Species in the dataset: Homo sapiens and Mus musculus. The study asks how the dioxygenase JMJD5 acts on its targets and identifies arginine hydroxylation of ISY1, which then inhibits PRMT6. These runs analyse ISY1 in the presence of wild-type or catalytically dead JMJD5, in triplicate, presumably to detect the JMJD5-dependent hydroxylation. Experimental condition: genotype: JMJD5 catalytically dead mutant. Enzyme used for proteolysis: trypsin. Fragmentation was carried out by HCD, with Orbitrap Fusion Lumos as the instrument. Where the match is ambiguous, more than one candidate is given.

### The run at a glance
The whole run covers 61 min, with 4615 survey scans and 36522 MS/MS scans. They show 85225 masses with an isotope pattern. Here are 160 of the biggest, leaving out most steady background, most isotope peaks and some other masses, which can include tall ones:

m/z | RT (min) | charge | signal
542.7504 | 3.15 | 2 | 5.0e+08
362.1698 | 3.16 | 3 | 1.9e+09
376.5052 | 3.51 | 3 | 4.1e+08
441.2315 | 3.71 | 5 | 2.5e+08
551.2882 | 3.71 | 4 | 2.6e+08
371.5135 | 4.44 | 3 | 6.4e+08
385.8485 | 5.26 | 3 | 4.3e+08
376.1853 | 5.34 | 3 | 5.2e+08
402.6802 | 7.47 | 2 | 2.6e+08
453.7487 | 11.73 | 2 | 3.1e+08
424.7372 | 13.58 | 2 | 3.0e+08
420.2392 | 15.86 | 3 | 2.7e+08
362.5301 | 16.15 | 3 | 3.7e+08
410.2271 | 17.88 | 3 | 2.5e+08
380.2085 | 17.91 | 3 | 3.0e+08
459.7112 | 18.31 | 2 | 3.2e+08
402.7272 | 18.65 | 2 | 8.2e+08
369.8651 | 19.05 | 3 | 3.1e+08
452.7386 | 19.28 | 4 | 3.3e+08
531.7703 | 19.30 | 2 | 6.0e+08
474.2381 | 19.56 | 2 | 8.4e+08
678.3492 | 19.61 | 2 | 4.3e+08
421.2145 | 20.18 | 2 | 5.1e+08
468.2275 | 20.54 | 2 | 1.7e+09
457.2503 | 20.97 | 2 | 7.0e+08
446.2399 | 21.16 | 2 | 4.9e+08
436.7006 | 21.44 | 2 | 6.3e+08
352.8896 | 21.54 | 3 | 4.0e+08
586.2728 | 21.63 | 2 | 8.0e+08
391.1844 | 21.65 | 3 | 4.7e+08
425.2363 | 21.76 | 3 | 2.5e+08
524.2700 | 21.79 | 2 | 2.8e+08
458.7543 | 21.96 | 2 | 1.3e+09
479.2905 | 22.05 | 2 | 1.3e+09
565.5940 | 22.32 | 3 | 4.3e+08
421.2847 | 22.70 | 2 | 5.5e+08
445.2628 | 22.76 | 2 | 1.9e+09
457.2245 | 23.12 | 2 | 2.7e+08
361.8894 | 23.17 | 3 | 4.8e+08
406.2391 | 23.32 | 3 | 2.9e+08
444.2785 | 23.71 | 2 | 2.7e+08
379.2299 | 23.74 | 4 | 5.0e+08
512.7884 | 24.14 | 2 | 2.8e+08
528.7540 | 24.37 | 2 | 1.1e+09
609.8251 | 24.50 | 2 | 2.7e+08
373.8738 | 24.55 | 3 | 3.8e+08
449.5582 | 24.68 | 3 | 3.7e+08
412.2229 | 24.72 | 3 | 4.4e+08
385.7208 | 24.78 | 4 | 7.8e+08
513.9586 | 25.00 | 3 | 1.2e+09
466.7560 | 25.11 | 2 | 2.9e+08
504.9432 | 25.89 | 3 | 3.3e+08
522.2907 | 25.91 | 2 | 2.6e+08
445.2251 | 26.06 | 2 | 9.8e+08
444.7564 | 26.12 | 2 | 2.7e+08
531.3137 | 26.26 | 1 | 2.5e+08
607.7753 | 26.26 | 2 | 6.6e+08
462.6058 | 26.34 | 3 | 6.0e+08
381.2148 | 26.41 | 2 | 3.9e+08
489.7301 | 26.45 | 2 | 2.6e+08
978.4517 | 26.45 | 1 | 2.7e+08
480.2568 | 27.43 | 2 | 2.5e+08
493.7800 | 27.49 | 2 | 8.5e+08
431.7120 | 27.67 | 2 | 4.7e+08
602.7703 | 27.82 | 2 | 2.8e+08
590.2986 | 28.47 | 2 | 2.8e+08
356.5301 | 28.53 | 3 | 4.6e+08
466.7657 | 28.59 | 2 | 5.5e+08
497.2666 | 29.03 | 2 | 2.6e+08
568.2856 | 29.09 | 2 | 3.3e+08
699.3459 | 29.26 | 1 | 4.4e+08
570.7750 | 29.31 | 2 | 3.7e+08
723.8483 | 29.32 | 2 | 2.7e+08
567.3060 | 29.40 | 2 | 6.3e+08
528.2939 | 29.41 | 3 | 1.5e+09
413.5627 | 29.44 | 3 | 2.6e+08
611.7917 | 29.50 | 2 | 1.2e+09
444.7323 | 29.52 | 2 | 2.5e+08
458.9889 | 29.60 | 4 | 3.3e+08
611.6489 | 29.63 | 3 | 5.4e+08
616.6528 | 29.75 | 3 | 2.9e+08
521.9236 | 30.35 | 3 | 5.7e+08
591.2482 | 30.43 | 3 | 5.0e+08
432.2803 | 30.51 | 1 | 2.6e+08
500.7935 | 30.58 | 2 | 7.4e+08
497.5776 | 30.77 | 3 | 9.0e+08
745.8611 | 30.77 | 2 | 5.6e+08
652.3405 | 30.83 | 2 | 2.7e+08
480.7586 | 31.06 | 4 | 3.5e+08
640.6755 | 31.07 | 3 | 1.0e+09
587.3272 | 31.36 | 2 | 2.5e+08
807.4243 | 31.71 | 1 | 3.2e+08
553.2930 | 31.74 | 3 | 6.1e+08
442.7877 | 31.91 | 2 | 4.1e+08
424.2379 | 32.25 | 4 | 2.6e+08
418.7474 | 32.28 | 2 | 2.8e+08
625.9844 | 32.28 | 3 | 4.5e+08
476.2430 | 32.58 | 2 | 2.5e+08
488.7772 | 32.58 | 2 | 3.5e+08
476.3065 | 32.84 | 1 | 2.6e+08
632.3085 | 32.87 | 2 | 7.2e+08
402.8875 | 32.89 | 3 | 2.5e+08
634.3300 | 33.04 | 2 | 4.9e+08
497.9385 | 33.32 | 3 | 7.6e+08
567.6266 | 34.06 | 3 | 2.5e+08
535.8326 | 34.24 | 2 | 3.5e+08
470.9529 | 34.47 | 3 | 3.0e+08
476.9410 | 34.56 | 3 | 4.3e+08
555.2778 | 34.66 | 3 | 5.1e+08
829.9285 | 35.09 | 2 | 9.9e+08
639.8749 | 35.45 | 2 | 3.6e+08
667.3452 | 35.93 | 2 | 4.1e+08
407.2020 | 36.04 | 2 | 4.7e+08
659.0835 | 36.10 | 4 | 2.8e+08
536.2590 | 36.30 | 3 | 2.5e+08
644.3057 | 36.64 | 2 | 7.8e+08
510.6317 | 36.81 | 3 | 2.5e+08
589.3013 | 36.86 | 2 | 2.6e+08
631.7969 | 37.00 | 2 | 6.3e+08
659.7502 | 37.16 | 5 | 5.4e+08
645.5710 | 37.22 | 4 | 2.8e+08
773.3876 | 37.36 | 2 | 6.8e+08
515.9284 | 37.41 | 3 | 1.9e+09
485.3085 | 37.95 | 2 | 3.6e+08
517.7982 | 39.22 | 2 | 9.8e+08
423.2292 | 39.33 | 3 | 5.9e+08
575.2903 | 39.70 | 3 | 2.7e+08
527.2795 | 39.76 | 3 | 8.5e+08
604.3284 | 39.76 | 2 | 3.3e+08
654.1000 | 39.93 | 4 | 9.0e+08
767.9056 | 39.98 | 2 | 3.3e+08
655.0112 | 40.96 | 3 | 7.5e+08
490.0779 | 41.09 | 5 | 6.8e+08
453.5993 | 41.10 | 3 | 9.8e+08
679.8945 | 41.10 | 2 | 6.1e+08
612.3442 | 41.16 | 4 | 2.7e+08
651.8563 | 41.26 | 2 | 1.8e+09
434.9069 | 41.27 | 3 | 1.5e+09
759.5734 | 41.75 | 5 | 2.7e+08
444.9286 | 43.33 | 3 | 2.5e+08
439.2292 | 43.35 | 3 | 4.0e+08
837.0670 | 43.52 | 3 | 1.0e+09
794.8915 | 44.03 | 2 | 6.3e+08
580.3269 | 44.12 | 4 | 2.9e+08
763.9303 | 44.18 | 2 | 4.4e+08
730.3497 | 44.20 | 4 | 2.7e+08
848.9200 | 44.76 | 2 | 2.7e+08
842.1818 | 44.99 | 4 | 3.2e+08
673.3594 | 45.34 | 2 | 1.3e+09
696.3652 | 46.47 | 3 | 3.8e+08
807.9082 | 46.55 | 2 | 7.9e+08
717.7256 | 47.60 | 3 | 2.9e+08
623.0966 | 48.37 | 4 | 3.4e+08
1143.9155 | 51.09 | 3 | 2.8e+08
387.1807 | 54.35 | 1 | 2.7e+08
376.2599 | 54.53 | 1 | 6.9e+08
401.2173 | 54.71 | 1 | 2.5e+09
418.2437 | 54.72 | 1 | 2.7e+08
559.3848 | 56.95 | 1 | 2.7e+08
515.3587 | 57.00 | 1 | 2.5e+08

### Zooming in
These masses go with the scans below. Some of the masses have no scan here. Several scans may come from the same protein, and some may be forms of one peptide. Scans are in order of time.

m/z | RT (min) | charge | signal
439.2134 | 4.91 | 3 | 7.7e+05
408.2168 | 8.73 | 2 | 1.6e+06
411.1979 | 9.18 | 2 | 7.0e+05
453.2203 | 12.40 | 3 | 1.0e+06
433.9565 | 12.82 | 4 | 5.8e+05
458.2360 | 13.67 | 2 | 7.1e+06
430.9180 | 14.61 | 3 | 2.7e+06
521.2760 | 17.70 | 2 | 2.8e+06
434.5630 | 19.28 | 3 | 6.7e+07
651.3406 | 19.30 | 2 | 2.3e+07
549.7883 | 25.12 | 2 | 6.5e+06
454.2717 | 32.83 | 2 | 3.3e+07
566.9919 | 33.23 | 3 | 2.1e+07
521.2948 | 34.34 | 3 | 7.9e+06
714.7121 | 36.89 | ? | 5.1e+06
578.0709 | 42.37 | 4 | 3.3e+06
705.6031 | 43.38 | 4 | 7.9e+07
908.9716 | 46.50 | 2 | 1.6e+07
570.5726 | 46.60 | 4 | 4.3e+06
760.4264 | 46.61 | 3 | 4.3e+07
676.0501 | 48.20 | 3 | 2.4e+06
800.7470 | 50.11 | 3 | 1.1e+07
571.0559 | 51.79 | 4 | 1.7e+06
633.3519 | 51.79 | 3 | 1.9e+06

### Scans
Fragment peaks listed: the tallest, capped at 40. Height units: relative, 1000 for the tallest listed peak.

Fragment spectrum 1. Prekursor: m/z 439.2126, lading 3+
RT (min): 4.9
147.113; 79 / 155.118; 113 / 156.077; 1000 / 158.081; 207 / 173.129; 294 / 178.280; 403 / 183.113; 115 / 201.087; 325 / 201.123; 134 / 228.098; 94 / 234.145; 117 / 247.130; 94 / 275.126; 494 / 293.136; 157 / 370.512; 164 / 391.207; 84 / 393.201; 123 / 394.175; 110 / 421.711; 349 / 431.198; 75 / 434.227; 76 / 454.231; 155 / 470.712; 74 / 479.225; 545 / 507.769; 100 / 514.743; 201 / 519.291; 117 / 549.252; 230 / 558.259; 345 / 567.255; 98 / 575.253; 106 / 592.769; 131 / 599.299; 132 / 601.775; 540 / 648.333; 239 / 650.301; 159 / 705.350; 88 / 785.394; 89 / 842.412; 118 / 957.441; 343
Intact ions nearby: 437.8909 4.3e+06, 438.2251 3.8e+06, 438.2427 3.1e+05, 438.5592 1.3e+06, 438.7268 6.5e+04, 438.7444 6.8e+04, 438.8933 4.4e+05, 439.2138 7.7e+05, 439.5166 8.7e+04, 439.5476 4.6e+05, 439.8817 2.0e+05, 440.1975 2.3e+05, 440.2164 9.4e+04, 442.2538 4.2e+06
Fragment matches: 147.113 y1, 234.145 y2, 519.291 y4, 648.333 y5, 785.394 y6, 393.201 y6(2+), 842.412 y7, 421.711 y7(2+), 957.441 y8, 479.225 y8(2+), 514.743 y9(2+), 558.259 y10(2+), 601.775 y11(2+), 201.123 b2, 470.712 y8-NH3(2+), 549.252 y10-H2O(2+), 592.769 y11-H2O(2+), 183.113 b2-H2O, 173.129 a2
What it could be:
1. LSSAN(+0.98)GHEERSK, probability 99%

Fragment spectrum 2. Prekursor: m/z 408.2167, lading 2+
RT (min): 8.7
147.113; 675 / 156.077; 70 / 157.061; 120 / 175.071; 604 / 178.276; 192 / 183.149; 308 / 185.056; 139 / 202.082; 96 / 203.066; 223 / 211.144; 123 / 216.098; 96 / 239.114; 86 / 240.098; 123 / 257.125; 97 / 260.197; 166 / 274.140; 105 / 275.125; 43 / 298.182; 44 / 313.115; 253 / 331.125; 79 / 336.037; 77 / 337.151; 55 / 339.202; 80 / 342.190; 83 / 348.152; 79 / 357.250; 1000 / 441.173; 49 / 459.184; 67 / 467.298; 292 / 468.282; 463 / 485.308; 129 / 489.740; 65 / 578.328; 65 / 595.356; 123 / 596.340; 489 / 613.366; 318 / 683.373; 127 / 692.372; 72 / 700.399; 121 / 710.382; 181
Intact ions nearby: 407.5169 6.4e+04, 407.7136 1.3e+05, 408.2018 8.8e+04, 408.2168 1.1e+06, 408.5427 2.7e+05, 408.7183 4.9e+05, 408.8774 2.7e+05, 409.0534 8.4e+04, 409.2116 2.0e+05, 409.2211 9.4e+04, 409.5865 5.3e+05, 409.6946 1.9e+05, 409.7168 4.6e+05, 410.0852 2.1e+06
Fragment matches: 147.113 y1, 260.197 y2, 357.250 y3, 485.308 y4, 613.366 y5, 700.399 y6, 203.066 b2, 331.125 b3, 459.184 b4, 467.298 y4-H2O, 468.282 y4-NH3, 596.340 y5-NH3, 683.373 y6-NH3, 342.190 y6-NH3(2+), 185.056 b2-H2O, 313.115 b3-H2O, 441.173 b4-H2O, 175.071 a2, 183.149 PI-CO internal, 211.144 PI internal, 216.098 SQ internal, 257.125 QQ internal, 339.202 QPI internal
What it could be:
1. DSQQPIK, probability 99%

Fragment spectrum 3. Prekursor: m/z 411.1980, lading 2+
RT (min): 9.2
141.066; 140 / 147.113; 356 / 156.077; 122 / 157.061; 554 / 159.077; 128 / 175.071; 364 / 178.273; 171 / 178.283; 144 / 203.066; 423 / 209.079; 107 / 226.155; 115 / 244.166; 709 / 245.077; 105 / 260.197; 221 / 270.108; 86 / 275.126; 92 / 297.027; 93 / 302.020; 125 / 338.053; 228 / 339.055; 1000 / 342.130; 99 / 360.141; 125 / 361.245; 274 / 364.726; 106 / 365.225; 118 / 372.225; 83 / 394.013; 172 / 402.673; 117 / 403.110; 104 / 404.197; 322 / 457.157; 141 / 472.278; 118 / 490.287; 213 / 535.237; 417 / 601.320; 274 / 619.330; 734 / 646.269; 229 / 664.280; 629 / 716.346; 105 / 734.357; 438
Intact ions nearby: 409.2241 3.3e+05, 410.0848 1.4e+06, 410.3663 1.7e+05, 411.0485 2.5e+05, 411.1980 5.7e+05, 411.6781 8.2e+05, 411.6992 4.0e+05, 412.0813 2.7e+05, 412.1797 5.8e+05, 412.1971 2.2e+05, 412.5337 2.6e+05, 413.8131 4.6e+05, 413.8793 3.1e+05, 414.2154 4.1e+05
Fragment matches: 147.113 y1, 260.197 y2, 361.245 y3, 490.287 y4, 619.330 y5, 734.357 y6, 203.066 b2, 472.278 y4-H2O, 601.320 y5-H2O, 716.346 y6-H2O, 175.071 a2, 342.130 EET-H2O internal, 360.141 EET internal
What it could be:
1. SDEETLK, probability 99%

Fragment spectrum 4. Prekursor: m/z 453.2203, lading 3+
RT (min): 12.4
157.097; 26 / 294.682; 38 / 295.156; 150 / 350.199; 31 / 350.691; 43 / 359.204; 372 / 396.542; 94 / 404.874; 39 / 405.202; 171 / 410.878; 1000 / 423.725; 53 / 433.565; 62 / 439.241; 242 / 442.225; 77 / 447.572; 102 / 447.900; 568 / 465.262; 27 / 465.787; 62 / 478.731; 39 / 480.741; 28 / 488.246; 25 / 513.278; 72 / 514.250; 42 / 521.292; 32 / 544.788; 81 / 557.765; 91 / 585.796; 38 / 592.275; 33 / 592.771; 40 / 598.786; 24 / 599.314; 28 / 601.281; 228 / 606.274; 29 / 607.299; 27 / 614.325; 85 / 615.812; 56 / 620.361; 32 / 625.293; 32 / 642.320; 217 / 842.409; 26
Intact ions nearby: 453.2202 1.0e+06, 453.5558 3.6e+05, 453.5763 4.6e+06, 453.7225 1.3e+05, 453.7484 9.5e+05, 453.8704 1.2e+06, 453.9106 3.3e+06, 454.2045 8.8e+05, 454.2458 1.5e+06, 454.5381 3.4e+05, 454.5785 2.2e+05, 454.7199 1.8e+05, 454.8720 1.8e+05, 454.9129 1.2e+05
Fragment matches: 842.409 y7, 478.731 y8(2+), 514.250 y9(2+), 557.765 y10(2+), 601.281 y11(2+), 157.097 b1, 606.274 b11(2+), 592.275 y11-H2O(2+), 592.771 y11-NH3(2+)
What it could be:
1. (+43.01)-LSSANGHEERSK, probability 40%

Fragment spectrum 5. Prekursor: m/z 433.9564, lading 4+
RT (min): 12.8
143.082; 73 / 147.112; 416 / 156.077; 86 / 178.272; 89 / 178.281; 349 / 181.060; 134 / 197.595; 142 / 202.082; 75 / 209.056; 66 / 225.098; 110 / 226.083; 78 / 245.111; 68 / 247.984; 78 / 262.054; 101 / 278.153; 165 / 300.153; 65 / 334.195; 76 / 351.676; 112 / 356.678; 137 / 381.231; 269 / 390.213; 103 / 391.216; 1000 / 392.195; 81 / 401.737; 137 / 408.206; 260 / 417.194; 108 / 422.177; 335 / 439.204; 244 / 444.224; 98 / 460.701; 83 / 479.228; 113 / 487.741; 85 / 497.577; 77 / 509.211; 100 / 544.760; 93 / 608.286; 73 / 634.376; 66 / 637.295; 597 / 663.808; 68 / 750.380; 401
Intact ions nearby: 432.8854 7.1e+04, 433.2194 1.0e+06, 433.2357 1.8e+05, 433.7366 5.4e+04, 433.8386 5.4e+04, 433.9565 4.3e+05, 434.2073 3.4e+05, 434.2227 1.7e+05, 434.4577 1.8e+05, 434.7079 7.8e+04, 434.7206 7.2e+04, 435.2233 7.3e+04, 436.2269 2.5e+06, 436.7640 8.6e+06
Fragment matches: 147.112 y1, 278.153 y2, 392.195 y3, 479.228 y4, 637.295 y6, 750.380 y7, 444.224 y8(2+), 487.741 y9(2+), 544.760 y10(2+), 226.083 b2-H2O, 439.204 b4-H2O
What it could be:
1. ENGRSTNSHLGTSNMK, probability 99%

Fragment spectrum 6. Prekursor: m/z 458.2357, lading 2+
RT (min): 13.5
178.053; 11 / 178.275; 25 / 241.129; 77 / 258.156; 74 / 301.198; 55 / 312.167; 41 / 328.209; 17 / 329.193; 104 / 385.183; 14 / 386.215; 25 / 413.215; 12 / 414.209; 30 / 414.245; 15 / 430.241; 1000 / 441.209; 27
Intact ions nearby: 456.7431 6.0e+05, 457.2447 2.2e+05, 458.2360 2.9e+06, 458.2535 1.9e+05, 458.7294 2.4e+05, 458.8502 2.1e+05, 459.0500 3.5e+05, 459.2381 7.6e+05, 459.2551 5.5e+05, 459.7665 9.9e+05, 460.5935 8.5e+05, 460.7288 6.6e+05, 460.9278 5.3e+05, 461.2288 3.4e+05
Fragment matches: none made
What it could be: none found

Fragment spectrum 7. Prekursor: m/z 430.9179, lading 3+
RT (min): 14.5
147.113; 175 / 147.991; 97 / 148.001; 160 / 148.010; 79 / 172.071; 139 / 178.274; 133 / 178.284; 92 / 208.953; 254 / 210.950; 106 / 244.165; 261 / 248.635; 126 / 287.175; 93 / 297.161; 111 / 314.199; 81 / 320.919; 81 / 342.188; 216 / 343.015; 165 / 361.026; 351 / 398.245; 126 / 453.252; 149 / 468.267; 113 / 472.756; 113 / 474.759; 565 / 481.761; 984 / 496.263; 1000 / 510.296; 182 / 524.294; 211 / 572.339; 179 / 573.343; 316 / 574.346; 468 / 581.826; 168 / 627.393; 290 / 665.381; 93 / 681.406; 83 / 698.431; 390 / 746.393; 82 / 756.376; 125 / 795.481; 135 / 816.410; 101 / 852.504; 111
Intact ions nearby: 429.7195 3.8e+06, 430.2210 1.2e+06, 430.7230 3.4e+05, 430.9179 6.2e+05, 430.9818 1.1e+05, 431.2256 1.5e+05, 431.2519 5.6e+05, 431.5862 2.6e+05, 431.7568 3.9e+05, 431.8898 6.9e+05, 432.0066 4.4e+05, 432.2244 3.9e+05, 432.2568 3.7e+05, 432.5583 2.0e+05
Fragment matches: 147.113 y1, 244.165 y2, 627.393 y5, 314.199 y5(2+), 698.431 y6, 795.481 y7, 398.245 y7(2+), 852.504 y8, 342.188 b4, 496.263 b6, 248.635 b6(2+), 297.161 b7(2+), 474.759 b10(2+), 524.294 b11(2+), 681.406 y6-NH3, 468.267 a6
What it could be:
1. GR(+14.02)GGPGPAQRVPK, probability 85%

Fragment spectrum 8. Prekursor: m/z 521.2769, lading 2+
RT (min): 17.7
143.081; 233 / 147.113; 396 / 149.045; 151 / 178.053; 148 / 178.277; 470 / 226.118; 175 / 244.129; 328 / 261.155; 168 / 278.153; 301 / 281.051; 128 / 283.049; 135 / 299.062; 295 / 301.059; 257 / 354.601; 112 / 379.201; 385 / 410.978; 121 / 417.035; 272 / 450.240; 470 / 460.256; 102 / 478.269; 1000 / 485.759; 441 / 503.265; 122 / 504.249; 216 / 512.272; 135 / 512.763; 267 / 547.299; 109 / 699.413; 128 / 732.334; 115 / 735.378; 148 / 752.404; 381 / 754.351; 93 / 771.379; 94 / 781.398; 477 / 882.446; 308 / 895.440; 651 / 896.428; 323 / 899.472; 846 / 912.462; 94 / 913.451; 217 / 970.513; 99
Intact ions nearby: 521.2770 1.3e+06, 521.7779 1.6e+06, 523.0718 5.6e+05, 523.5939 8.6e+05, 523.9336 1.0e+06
Fragment matches: 147.113 y1, 261.155 y2, 752.404 y6, 899.472 y7, 450.240 y7(2+), 970.513 y8, 485.759 y8(2+), 143.081 b2, 547.299 b5, 781.398 b7, 895.440 b8, 244.129 y2-NH3, 735.378 y6-NH3, 882.446 y7-NH3, 512.272 p-H2O(2+), 512.763 p-NH3(2+)
What it could be:
1. AAFTRAYNK, probability 99%

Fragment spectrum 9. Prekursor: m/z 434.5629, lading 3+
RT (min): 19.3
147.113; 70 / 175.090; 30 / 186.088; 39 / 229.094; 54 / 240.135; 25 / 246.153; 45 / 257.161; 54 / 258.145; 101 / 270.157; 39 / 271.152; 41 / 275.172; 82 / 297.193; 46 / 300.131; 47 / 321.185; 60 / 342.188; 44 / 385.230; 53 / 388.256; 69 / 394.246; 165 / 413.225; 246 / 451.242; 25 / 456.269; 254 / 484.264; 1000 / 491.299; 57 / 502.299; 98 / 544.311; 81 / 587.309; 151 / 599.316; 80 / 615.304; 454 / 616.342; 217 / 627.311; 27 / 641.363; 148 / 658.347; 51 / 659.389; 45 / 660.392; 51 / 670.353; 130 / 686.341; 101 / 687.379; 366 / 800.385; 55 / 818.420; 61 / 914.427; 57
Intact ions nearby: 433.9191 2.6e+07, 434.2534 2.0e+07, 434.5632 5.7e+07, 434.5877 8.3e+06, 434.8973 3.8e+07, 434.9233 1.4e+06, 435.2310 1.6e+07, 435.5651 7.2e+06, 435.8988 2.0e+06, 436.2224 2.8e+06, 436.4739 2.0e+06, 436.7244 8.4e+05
Fragment matches: 147.113 y1, 275.172 y2, 388.256 y3, 502.299 y4, 616.342 y5, 687.379 y6, 818.420 y7, 271.152 b2, 342.188 b3, 413.225 b4, 484.264 b5, 615.304 b6, 686.341 b7, 800.385 b8, 914.427 b9, 257.161 y2-H2O, 258.145 y2-NH3, 599.316 y5-NH3, 670.353 y6-NH3, 385.230 a4, 456.269 a5, 587.309 a6, 658.347 a7, 186.088 AN internal, 229.094 NN internal, 300.131 ANN internal
What it could be:
1. NRAAAMANNLQK, probability 99%
Further peaks fit a co-eluting peptide: KPAPPPAPPQATK, charge 3, m/z 433.92; its peaks: 297.193 b3, 394.246 b4, 491.299 b5, 544.311 y5, 641.363 y6, 659.389 b7

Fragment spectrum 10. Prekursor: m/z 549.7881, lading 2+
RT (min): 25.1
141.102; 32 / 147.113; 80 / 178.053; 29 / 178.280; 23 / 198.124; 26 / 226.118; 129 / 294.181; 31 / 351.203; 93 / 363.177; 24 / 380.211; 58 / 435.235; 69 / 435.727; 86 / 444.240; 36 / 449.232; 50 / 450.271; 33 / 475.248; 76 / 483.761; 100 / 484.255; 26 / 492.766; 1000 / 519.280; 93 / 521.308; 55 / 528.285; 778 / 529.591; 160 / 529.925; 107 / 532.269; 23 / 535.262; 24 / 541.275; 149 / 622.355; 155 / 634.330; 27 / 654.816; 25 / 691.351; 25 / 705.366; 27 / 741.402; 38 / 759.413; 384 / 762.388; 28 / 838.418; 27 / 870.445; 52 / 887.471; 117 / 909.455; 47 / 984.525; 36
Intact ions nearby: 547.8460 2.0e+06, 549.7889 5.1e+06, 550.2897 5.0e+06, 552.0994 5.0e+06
Fragment matches: 147.113 y1, 294.181 y2, 351.203 y3, 450.271 y4, 521.308 y5, 622.355 y6, 759.413 y7, 380.211 y7(2+), 887.471 y8, 444.240 y8(2+), 984.525 y9, 492.766 y9(2+), 741.402 y7-H2O, 870.445 y8-NH3, 435.235 y8-H2O(2+), 435.727 y8-NH3(2+), 483.761 y9-H2O(2+), 484.255 y9-NH3(2+), 541.275 p-NH3(2+), 198.124 PQ-CO internal, 226.118 PQ internal, 363.177 PQH internal, 535.262 PQHTA internal, 634.330 PQHTAV internal
What it could be:
1. (+43.01)-APQHTAVGFK, probability 90%

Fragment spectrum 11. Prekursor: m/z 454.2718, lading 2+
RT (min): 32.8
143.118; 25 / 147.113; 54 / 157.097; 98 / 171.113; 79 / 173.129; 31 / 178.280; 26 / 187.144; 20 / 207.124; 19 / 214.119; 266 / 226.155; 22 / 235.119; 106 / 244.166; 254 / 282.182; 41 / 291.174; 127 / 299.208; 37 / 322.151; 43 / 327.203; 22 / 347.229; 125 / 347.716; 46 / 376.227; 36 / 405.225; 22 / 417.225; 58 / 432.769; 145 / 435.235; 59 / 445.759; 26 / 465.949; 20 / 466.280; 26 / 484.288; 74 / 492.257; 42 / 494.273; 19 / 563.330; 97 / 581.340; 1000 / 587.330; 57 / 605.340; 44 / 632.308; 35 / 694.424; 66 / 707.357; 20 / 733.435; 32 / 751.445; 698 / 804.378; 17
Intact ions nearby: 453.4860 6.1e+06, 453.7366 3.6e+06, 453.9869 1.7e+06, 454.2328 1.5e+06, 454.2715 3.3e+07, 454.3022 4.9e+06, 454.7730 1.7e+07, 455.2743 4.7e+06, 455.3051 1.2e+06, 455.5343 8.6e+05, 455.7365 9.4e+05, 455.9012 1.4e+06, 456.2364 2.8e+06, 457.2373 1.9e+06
Fragment matches: 147.113 y1, 347.229 y3, 484.288 y4, 581.340 y5, 291.174 y5(2+), 694.424 y6, 347.716 y6(2+), 751.445 y7, 376.227 y7(2+), 157.097 b1, 214.119 b2, 327.203 b3, 466.280 y4-H2O, 563.330 y5-H2O, 733.435 y7-H2O, 299.208 a3, 445.759 p-NH3(2+), 143.118 GL-CO internal, 171.113 GL internal, 207.124 PH-CO internal, 235.119 PH internal, 322.151 PHS internal, 405.225 GLPH internal, 435.235 LPHS internal
What it could be:
1. (+43.01)-IGLPHSIK, probability 85%

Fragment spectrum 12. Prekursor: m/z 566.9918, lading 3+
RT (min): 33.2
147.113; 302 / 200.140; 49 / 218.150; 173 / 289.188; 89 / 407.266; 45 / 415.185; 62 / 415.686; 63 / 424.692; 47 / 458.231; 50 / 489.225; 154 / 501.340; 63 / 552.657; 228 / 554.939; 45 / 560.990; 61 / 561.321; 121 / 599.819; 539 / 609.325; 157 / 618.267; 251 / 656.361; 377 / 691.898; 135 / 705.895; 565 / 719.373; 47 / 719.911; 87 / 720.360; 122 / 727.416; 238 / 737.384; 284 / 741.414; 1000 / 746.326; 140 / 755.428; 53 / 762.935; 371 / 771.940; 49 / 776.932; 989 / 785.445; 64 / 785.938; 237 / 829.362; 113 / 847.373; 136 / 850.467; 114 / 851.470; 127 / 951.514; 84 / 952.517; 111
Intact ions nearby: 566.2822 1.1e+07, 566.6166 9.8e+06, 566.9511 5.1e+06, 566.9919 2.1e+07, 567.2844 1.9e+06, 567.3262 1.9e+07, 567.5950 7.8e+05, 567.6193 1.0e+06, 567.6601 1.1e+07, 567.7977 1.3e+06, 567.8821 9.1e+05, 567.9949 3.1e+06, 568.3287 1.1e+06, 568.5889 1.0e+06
Fragment matches: 147.113 y1, 218.150 y2, 289.188 y3, 501.340 y5, 771.940 y14(2+), 599.819 b10(2+), 656.361 b11(2+), 705.895 b12(2+), 741.414 b13(2+), 776.932 b14(2+), 200.140 y2-H2O, 719.911 y13-NH3(2+), 762.935 y14-H2O(2+), 952.517 b8-H2O, 560.990 p-H2O(3+), 561.321 p-NH3(3+)
What it could be:
1. (+43.01)-ISTQNRRALDLVAAK, probability 40%

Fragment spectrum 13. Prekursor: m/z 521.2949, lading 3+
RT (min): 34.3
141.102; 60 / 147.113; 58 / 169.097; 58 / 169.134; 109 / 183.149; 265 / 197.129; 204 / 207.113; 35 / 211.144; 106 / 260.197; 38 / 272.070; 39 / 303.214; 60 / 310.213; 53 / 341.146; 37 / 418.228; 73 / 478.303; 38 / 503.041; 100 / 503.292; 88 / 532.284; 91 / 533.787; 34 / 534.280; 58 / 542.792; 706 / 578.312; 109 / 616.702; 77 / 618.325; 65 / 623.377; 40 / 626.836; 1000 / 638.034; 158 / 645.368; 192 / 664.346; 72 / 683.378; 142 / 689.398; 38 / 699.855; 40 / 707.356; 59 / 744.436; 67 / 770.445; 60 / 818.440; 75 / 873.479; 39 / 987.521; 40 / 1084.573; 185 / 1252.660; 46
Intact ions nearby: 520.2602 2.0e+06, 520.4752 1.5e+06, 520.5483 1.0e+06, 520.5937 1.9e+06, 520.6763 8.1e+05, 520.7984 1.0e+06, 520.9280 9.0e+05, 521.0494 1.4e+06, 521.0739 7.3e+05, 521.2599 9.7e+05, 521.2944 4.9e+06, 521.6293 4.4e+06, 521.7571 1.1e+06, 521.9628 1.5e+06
Fragment matches: 147.113 y1, 303.214 y2, 532.284 y4, 645.368 y5, 744.436 y6, 873.479 y7, 987.521 y8, 1084.573 y9, 542.792 y9(2+), 578.312 y10(2+), 1252.660 y11, 626.836 y11(2+), 418.228 y11(3+), 683.378 y12(2+), 197.129 b2, 310.213 b3, 478.303 b5, 689.398 b7, 818.440 b8, 533.787 y9-H2O(2+), 534.280 y9-NH3(2+), 618.325 y11-NH3(2+), 169.134 a2, 141.102 PA-CO internal, 169.097 PA internal, 183.149 PI-CO internal, 211.144 PI internal, 341.146 PNE internal
What it could be:
1. VPIPAPNEVLNDRK, probability 99%

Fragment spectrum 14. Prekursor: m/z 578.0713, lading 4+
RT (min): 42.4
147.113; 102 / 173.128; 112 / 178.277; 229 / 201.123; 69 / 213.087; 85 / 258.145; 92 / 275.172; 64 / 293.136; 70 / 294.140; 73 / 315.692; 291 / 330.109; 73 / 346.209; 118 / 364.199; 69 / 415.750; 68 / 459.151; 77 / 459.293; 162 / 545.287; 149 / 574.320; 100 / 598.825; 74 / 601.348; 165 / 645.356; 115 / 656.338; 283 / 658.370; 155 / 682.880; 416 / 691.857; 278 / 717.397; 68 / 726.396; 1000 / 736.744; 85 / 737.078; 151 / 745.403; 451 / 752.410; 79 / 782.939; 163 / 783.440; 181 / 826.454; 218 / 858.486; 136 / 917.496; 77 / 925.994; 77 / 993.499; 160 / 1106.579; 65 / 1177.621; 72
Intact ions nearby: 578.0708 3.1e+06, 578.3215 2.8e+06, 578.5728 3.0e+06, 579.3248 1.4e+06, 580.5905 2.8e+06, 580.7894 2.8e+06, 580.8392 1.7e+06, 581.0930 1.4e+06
Fragment matches: 147.113 y1, 275.172 y2, 346.209 y3, 459.293 y4, 574.320 y5, 645.356 y6, 601.348 y11(2+), 682.880 y12(2+), 726.396 y13(2+), 782.939 y14(2+), 826.454 y15(2+), 736.744 y20(3+), 258.145 b3, 545.287 b5, 658.370 b6, 745.403 b7, 858.486 b8, 925.994 b17(2+), 717.397 y13-H2O(2+), 364.199 b7-H2O(2+), 173.128 IS-CO internal, 201.123 IS internal, 737.078 y20(3+) isotope, 783.440 y14(2+) isotope
What it could be:
1. TGVRMISLSYSRISLADIAQK, probability 99%

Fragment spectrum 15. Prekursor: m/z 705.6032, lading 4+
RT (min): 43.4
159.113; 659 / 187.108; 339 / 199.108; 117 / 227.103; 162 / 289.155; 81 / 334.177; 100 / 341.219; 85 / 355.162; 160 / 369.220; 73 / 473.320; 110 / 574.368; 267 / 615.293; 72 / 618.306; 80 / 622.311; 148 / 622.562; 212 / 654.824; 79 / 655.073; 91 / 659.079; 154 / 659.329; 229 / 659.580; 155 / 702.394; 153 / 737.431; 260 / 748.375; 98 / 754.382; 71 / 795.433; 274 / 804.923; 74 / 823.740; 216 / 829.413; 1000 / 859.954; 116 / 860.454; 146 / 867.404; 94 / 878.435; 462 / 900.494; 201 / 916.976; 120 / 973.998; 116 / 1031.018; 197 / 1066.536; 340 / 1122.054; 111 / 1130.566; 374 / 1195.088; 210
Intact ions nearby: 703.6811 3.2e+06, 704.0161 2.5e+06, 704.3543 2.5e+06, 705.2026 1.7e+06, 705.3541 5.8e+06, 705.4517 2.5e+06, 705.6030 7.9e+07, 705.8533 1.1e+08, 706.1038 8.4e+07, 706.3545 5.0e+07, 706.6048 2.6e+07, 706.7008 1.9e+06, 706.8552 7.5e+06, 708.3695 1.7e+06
Fragment matches: 473.320 y4, 574.368 y5, 737.431 y6, 369.220 y6(2+), 900.494 y7, 702.394 y11(2+), 795.433 y12(2+), 859.954 y13(2+), 916.976 y14(2+), 973.998 y15(2+), 1031.018 y16(2+), 1066.536 y17(2+), 1130.566 y18(2+), 1195.088 y19(2+), 829.413 y20(3+), 622.311 y20(4+), 878.435 y21(3+), 659.079 y21(4+), 187.108 b2, 334.177 b3, 1122.054 y18-NH3(2+), 159.113 a2, 199.108 PE-CO internal, 227.103 PE internal, 355.162 PEQ internal, 622.562 y20(4+) isotope, 659.329 y21(4+) isotope, 659.580 y21(4+) 2nd isotope, 860.454 y13(2+) isotope
What it could be:
1. SVFPEQANNNEWARYLYYTGRIK, probability 99%

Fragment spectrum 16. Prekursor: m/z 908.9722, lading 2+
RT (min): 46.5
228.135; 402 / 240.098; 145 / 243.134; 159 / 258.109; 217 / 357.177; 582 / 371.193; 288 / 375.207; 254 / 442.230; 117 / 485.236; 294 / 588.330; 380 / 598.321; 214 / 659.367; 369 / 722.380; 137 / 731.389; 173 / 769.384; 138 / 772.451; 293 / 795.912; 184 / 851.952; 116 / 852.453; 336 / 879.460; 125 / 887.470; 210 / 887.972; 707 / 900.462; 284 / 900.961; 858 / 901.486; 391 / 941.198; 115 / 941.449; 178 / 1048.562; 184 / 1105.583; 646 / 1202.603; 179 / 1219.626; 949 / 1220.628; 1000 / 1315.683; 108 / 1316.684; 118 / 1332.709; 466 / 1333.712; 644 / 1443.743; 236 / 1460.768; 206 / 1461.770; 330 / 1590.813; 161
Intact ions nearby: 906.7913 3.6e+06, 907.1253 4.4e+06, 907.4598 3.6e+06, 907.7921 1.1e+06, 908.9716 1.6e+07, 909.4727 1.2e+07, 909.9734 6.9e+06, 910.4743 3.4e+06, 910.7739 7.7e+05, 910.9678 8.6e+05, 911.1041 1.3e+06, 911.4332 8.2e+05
Fragment matches: 375.207 y3, 588.330 y5, 659.367 y6, 772.451 y7, 901.486 y8, 1048.562 y9, 1105.583 y10, 1219.626 y11, 1332.709 y12, 1460.768 y13, 851.952 y15(2+), 228.135 b2, 357.177 b3, 485.236 b4, 598.321 b5, 769.384 b7, 1202.603 y11-NH3, 1315.683 y12-NH3, 1443.743 y13-NH3, 722.380 y13-NH3(2+), 900.462 p-NH3(2+), 240.098 EQ-H2O internal, 243.134 LE internal, 258.109 EQ internal, 371.193 LEQ internal, 1220.628 y11 isotope, 1316.684 y12-NH3 isotope, 1333.712 y12 isotope, 1461.770 y13 isotope
What it could be:
1. (+43.01)-ALEQLNGFELAGRPMK, probability 90%

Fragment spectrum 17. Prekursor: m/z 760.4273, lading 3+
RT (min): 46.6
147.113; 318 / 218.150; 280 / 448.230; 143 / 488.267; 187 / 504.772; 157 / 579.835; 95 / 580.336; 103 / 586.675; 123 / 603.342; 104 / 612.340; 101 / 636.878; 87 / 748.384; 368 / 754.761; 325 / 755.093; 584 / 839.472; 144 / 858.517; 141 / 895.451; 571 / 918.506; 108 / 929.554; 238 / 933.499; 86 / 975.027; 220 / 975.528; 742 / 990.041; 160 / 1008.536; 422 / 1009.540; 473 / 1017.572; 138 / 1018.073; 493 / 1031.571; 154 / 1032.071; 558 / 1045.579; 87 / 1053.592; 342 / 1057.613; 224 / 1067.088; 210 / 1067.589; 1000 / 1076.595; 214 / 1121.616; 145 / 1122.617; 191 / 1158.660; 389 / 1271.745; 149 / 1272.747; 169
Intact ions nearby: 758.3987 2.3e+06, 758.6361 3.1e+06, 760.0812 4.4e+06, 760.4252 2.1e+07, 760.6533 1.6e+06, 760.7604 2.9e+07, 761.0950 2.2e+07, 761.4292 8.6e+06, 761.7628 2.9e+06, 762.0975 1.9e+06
Fragment matches: 147.113 y1, 218.150 y2, 603.342 y6, 858.517 y8, 929.554 y9, 1057.613 y10, 1158.660 y11, 579.835 y11(2+), 1271.745 y12, 488.267 b4, 748.384 b6, 895.451 b7, 448.230 b7(2+), 1008.536 b8, 504.772 b8(2+), 1121.616 b9, 975.027 b17(2+), 1031.571 b18(2+), 1067.088 b19(2+), 839.472 y15-NH3(2+), 754.761 p-NH3(3+), 580.336 y11(2+) isotope, 755.093 p-NH3(3+) isotope, 1009.540 b8 isotope, 1122.617 b9 isotope, 1272.747 y12 isotope
What it could be:
1. RSLMPYFLLTQAVRTGNLAK, probability 99%

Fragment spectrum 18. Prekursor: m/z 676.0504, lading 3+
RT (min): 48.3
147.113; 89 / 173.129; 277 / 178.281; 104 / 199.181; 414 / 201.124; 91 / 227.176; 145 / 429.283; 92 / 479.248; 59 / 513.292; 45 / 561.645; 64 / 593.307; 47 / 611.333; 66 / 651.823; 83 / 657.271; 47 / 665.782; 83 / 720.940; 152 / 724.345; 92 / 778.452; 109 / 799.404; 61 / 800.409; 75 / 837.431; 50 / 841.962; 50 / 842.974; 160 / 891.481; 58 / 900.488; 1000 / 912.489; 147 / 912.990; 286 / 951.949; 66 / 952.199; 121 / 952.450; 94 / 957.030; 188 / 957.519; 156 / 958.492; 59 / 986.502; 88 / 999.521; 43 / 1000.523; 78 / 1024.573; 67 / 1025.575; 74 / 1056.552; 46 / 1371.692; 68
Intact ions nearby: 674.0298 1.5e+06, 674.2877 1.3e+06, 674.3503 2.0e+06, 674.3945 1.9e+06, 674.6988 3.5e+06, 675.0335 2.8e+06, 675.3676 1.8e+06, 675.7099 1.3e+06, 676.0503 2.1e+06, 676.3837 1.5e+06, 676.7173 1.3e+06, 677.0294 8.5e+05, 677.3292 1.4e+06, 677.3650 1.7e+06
Fragment matches: 147.113 y1, 429.283 y4, 720.940 y13(2+), 778.452 y14(2+), 842.974 y15(2+), 900.488 y16(2+), 957.030 y17(2+), 227.176 b2, 891.481 y16-H2O(2+), 199.181 a2
What it could be:
1. IIDEDGLLNLIRTMPGKK, probability 90%

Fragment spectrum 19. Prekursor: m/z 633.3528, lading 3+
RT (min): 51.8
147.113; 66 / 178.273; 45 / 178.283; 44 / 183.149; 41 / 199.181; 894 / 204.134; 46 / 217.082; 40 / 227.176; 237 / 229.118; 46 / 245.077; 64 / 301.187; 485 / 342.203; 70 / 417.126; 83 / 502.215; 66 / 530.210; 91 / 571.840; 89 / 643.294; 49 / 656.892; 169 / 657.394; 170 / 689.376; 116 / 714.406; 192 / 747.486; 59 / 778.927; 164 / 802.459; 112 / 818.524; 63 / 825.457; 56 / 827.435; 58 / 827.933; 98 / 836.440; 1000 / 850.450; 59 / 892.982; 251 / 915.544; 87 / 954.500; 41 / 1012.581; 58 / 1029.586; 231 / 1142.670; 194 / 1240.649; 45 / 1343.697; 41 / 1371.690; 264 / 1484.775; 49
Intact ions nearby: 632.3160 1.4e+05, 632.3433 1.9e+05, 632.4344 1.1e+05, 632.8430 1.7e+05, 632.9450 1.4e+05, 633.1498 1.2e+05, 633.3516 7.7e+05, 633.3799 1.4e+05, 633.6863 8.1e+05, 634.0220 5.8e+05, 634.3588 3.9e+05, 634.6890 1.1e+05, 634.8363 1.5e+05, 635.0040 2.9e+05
Compared with scan 18, this peptide measures about 128.09 Da lighter. Shared peaks include that scan's b2 and y1. Moved by the same mass, divided by the ion's charge: that scan's y4 to 301.187 (y3 here), y13(2+) to 656.892 (y12(2+) here), y14(2+) to 714.406 (y13(2+) here), y15(2+) to 778.927 (y14(2+) here), y16(2+) to 836.440 (y15(2+) here).
Fragment matches: 147.113 y1, 204.134 y2, 301.187 y3, 689.376 y6, 802.459 y7, 915.544 y8, 1029.586 y9, 1142.670 y10, 571.840 y10(2+), 656.892 y12(2+), 714.406 y13(2+), 778.927 y14(2+), 836.440 y15(2+), 892.982 y16(2+), 227.176 b2, 342.203 b3, 643.294 b6, 827.435 y15-H2O(2+), 827.933 y15-NH3(2+), 199.181 a2, 217.082 DE-CO internal, 229.118 ID internal, 245.077 DE internal, 417.126 DEDG internal, 657.394 y12(2+) isotope
What it could be:
1. IIDEDGLLNLIRTMPGK, probability 99%

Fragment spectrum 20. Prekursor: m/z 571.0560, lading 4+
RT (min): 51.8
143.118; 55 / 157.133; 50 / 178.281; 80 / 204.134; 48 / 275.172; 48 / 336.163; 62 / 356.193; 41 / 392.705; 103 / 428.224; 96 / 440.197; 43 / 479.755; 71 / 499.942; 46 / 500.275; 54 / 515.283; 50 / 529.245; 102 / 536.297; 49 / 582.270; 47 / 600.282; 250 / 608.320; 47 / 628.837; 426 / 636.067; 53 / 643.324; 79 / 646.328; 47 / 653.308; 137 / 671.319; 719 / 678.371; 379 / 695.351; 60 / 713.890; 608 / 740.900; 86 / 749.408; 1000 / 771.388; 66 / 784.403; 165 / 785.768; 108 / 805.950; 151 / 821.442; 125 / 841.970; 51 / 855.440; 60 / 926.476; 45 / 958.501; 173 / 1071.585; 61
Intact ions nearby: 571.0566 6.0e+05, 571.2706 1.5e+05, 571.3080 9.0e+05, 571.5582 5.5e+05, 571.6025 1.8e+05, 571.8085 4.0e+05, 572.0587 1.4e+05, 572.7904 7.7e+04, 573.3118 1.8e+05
Fragment matches: 204.134 y2, 275.172 y3, 608.320 y5, 821.442 y7, 958.501 y8, 479.755 y8(2+), 1071.585 y9, 536.297 y9(2+), 628.837 y11(2+), 678.371 y12(2+), 713.890 y13(2+), 749.408 y14(2+), 499.942 y14(3+), 805.950 y15(2+), 529.245 b5, 600.282 b6, 671.319 b7, 784.403 b8, 855.440 b9, 926.476 b10, 740.900 y14-NH3(2+), 440.197 b4-H2O, 582.270 b6-H2O, 653.308 b7-H2O, 643.324 a7, 356.193 AAVN internal, 500.275 y14(3+) isotope
What it could be:
1. C(+57.02)PSIAAAIAAVNALHGRWFAGK, probability 90%
2. PC(+57.02)SIAAAIAAVNALHGRWFAGK, probability 10%
These differ by one swap of neighbours.

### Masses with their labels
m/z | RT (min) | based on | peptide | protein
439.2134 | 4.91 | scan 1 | LSSAN(+0.98)GHEERSK | RBM39
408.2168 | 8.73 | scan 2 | DSQQPIK | WDR33
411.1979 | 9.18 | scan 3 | SDEETLK | RFC1
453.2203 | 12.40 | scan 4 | (+43.01)-LSSANGHEERSK (only a guess) | RBM39, if the peptide is right
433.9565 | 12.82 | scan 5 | ENGRSTNSHLGTSNMK | RFC1
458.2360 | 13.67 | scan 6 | unlabelled | -
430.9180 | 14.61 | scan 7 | GR(+14.02)GGPGPAQRVPK | WDR33
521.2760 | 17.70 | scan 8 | AAFTRAYNK | RFC1
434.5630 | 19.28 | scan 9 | NRAAAMANNLQK | RBM39
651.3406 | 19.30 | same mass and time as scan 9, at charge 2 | NRAAAMANNLQK | RBM39
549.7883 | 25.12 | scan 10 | (+43.01)-APQHTAVGFK | PSMD3
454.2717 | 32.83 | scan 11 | (+43.01)-IGLPHSIK | RBM39
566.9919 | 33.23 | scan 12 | (+43.01)-ISTQNRRALDLVAAK (only a guess) | PSMD3, if the peptide is right
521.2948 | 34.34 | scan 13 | VPIPAPNEVLNDRK | WDR33
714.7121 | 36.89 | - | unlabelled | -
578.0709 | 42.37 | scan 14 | TGVRMISLSYSRISLADIAQK | PSMD3
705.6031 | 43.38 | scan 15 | SVFPEQANNNEWARYLYYTGRIK | PSMD3
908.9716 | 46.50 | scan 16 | (+43.01)-ALEQLNGFELAGRPMK | RBM39
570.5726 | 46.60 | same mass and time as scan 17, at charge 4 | RSLMPYFLLTQAVRTGNLAK | PSMD3
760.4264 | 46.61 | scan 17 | RSLMPYFLLTQAVRTGNLAK | PSMD3
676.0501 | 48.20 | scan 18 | IIDEDGLLNLIRTMPGKK | RFC1
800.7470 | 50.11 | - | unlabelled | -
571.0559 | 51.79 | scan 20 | C(+57.02)PSIAAAIAAVNALHGRWFAGK | RBM39
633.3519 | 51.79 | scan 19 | IIDEDGLLNLIRTMPGK | RFC1

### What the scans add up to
- Scans 1, 9, 11, 16 and 20: 5 peptides of RNA-binding protein 39 (RBM39, Q14498). These scans cover residues 22-33, 112-119, 233-244, 307-322 and 478-499 of its 530 residues. Scan 4 may belong here too.
- Scans 2, 7 and 13: 3 peptides of pre-mRNA 3' end processing protein WDR33 (WDR33, Q9C0J8). These scans cover residues 265-271, 513-526 and 1261-1273 of its 1336 residues.
- Scans 3, 5, 8, 18 and 19: 5 peptides of Replication factor C subunit 1 (RFC1, P35251). These scans cover residues 29-35, 127-142, 469-486 and 1060-1068 of its 1148 residues.
- Scans 10, 14, 15 and 17: 4 peptides of 26S proteasome non-ATPase regulatory subunit 3 (PSMD3, O43242). These scans cover residues 274-296, 316-325, 355-374 and 405-425 of its 534 residues. Scan 12 may belong here too.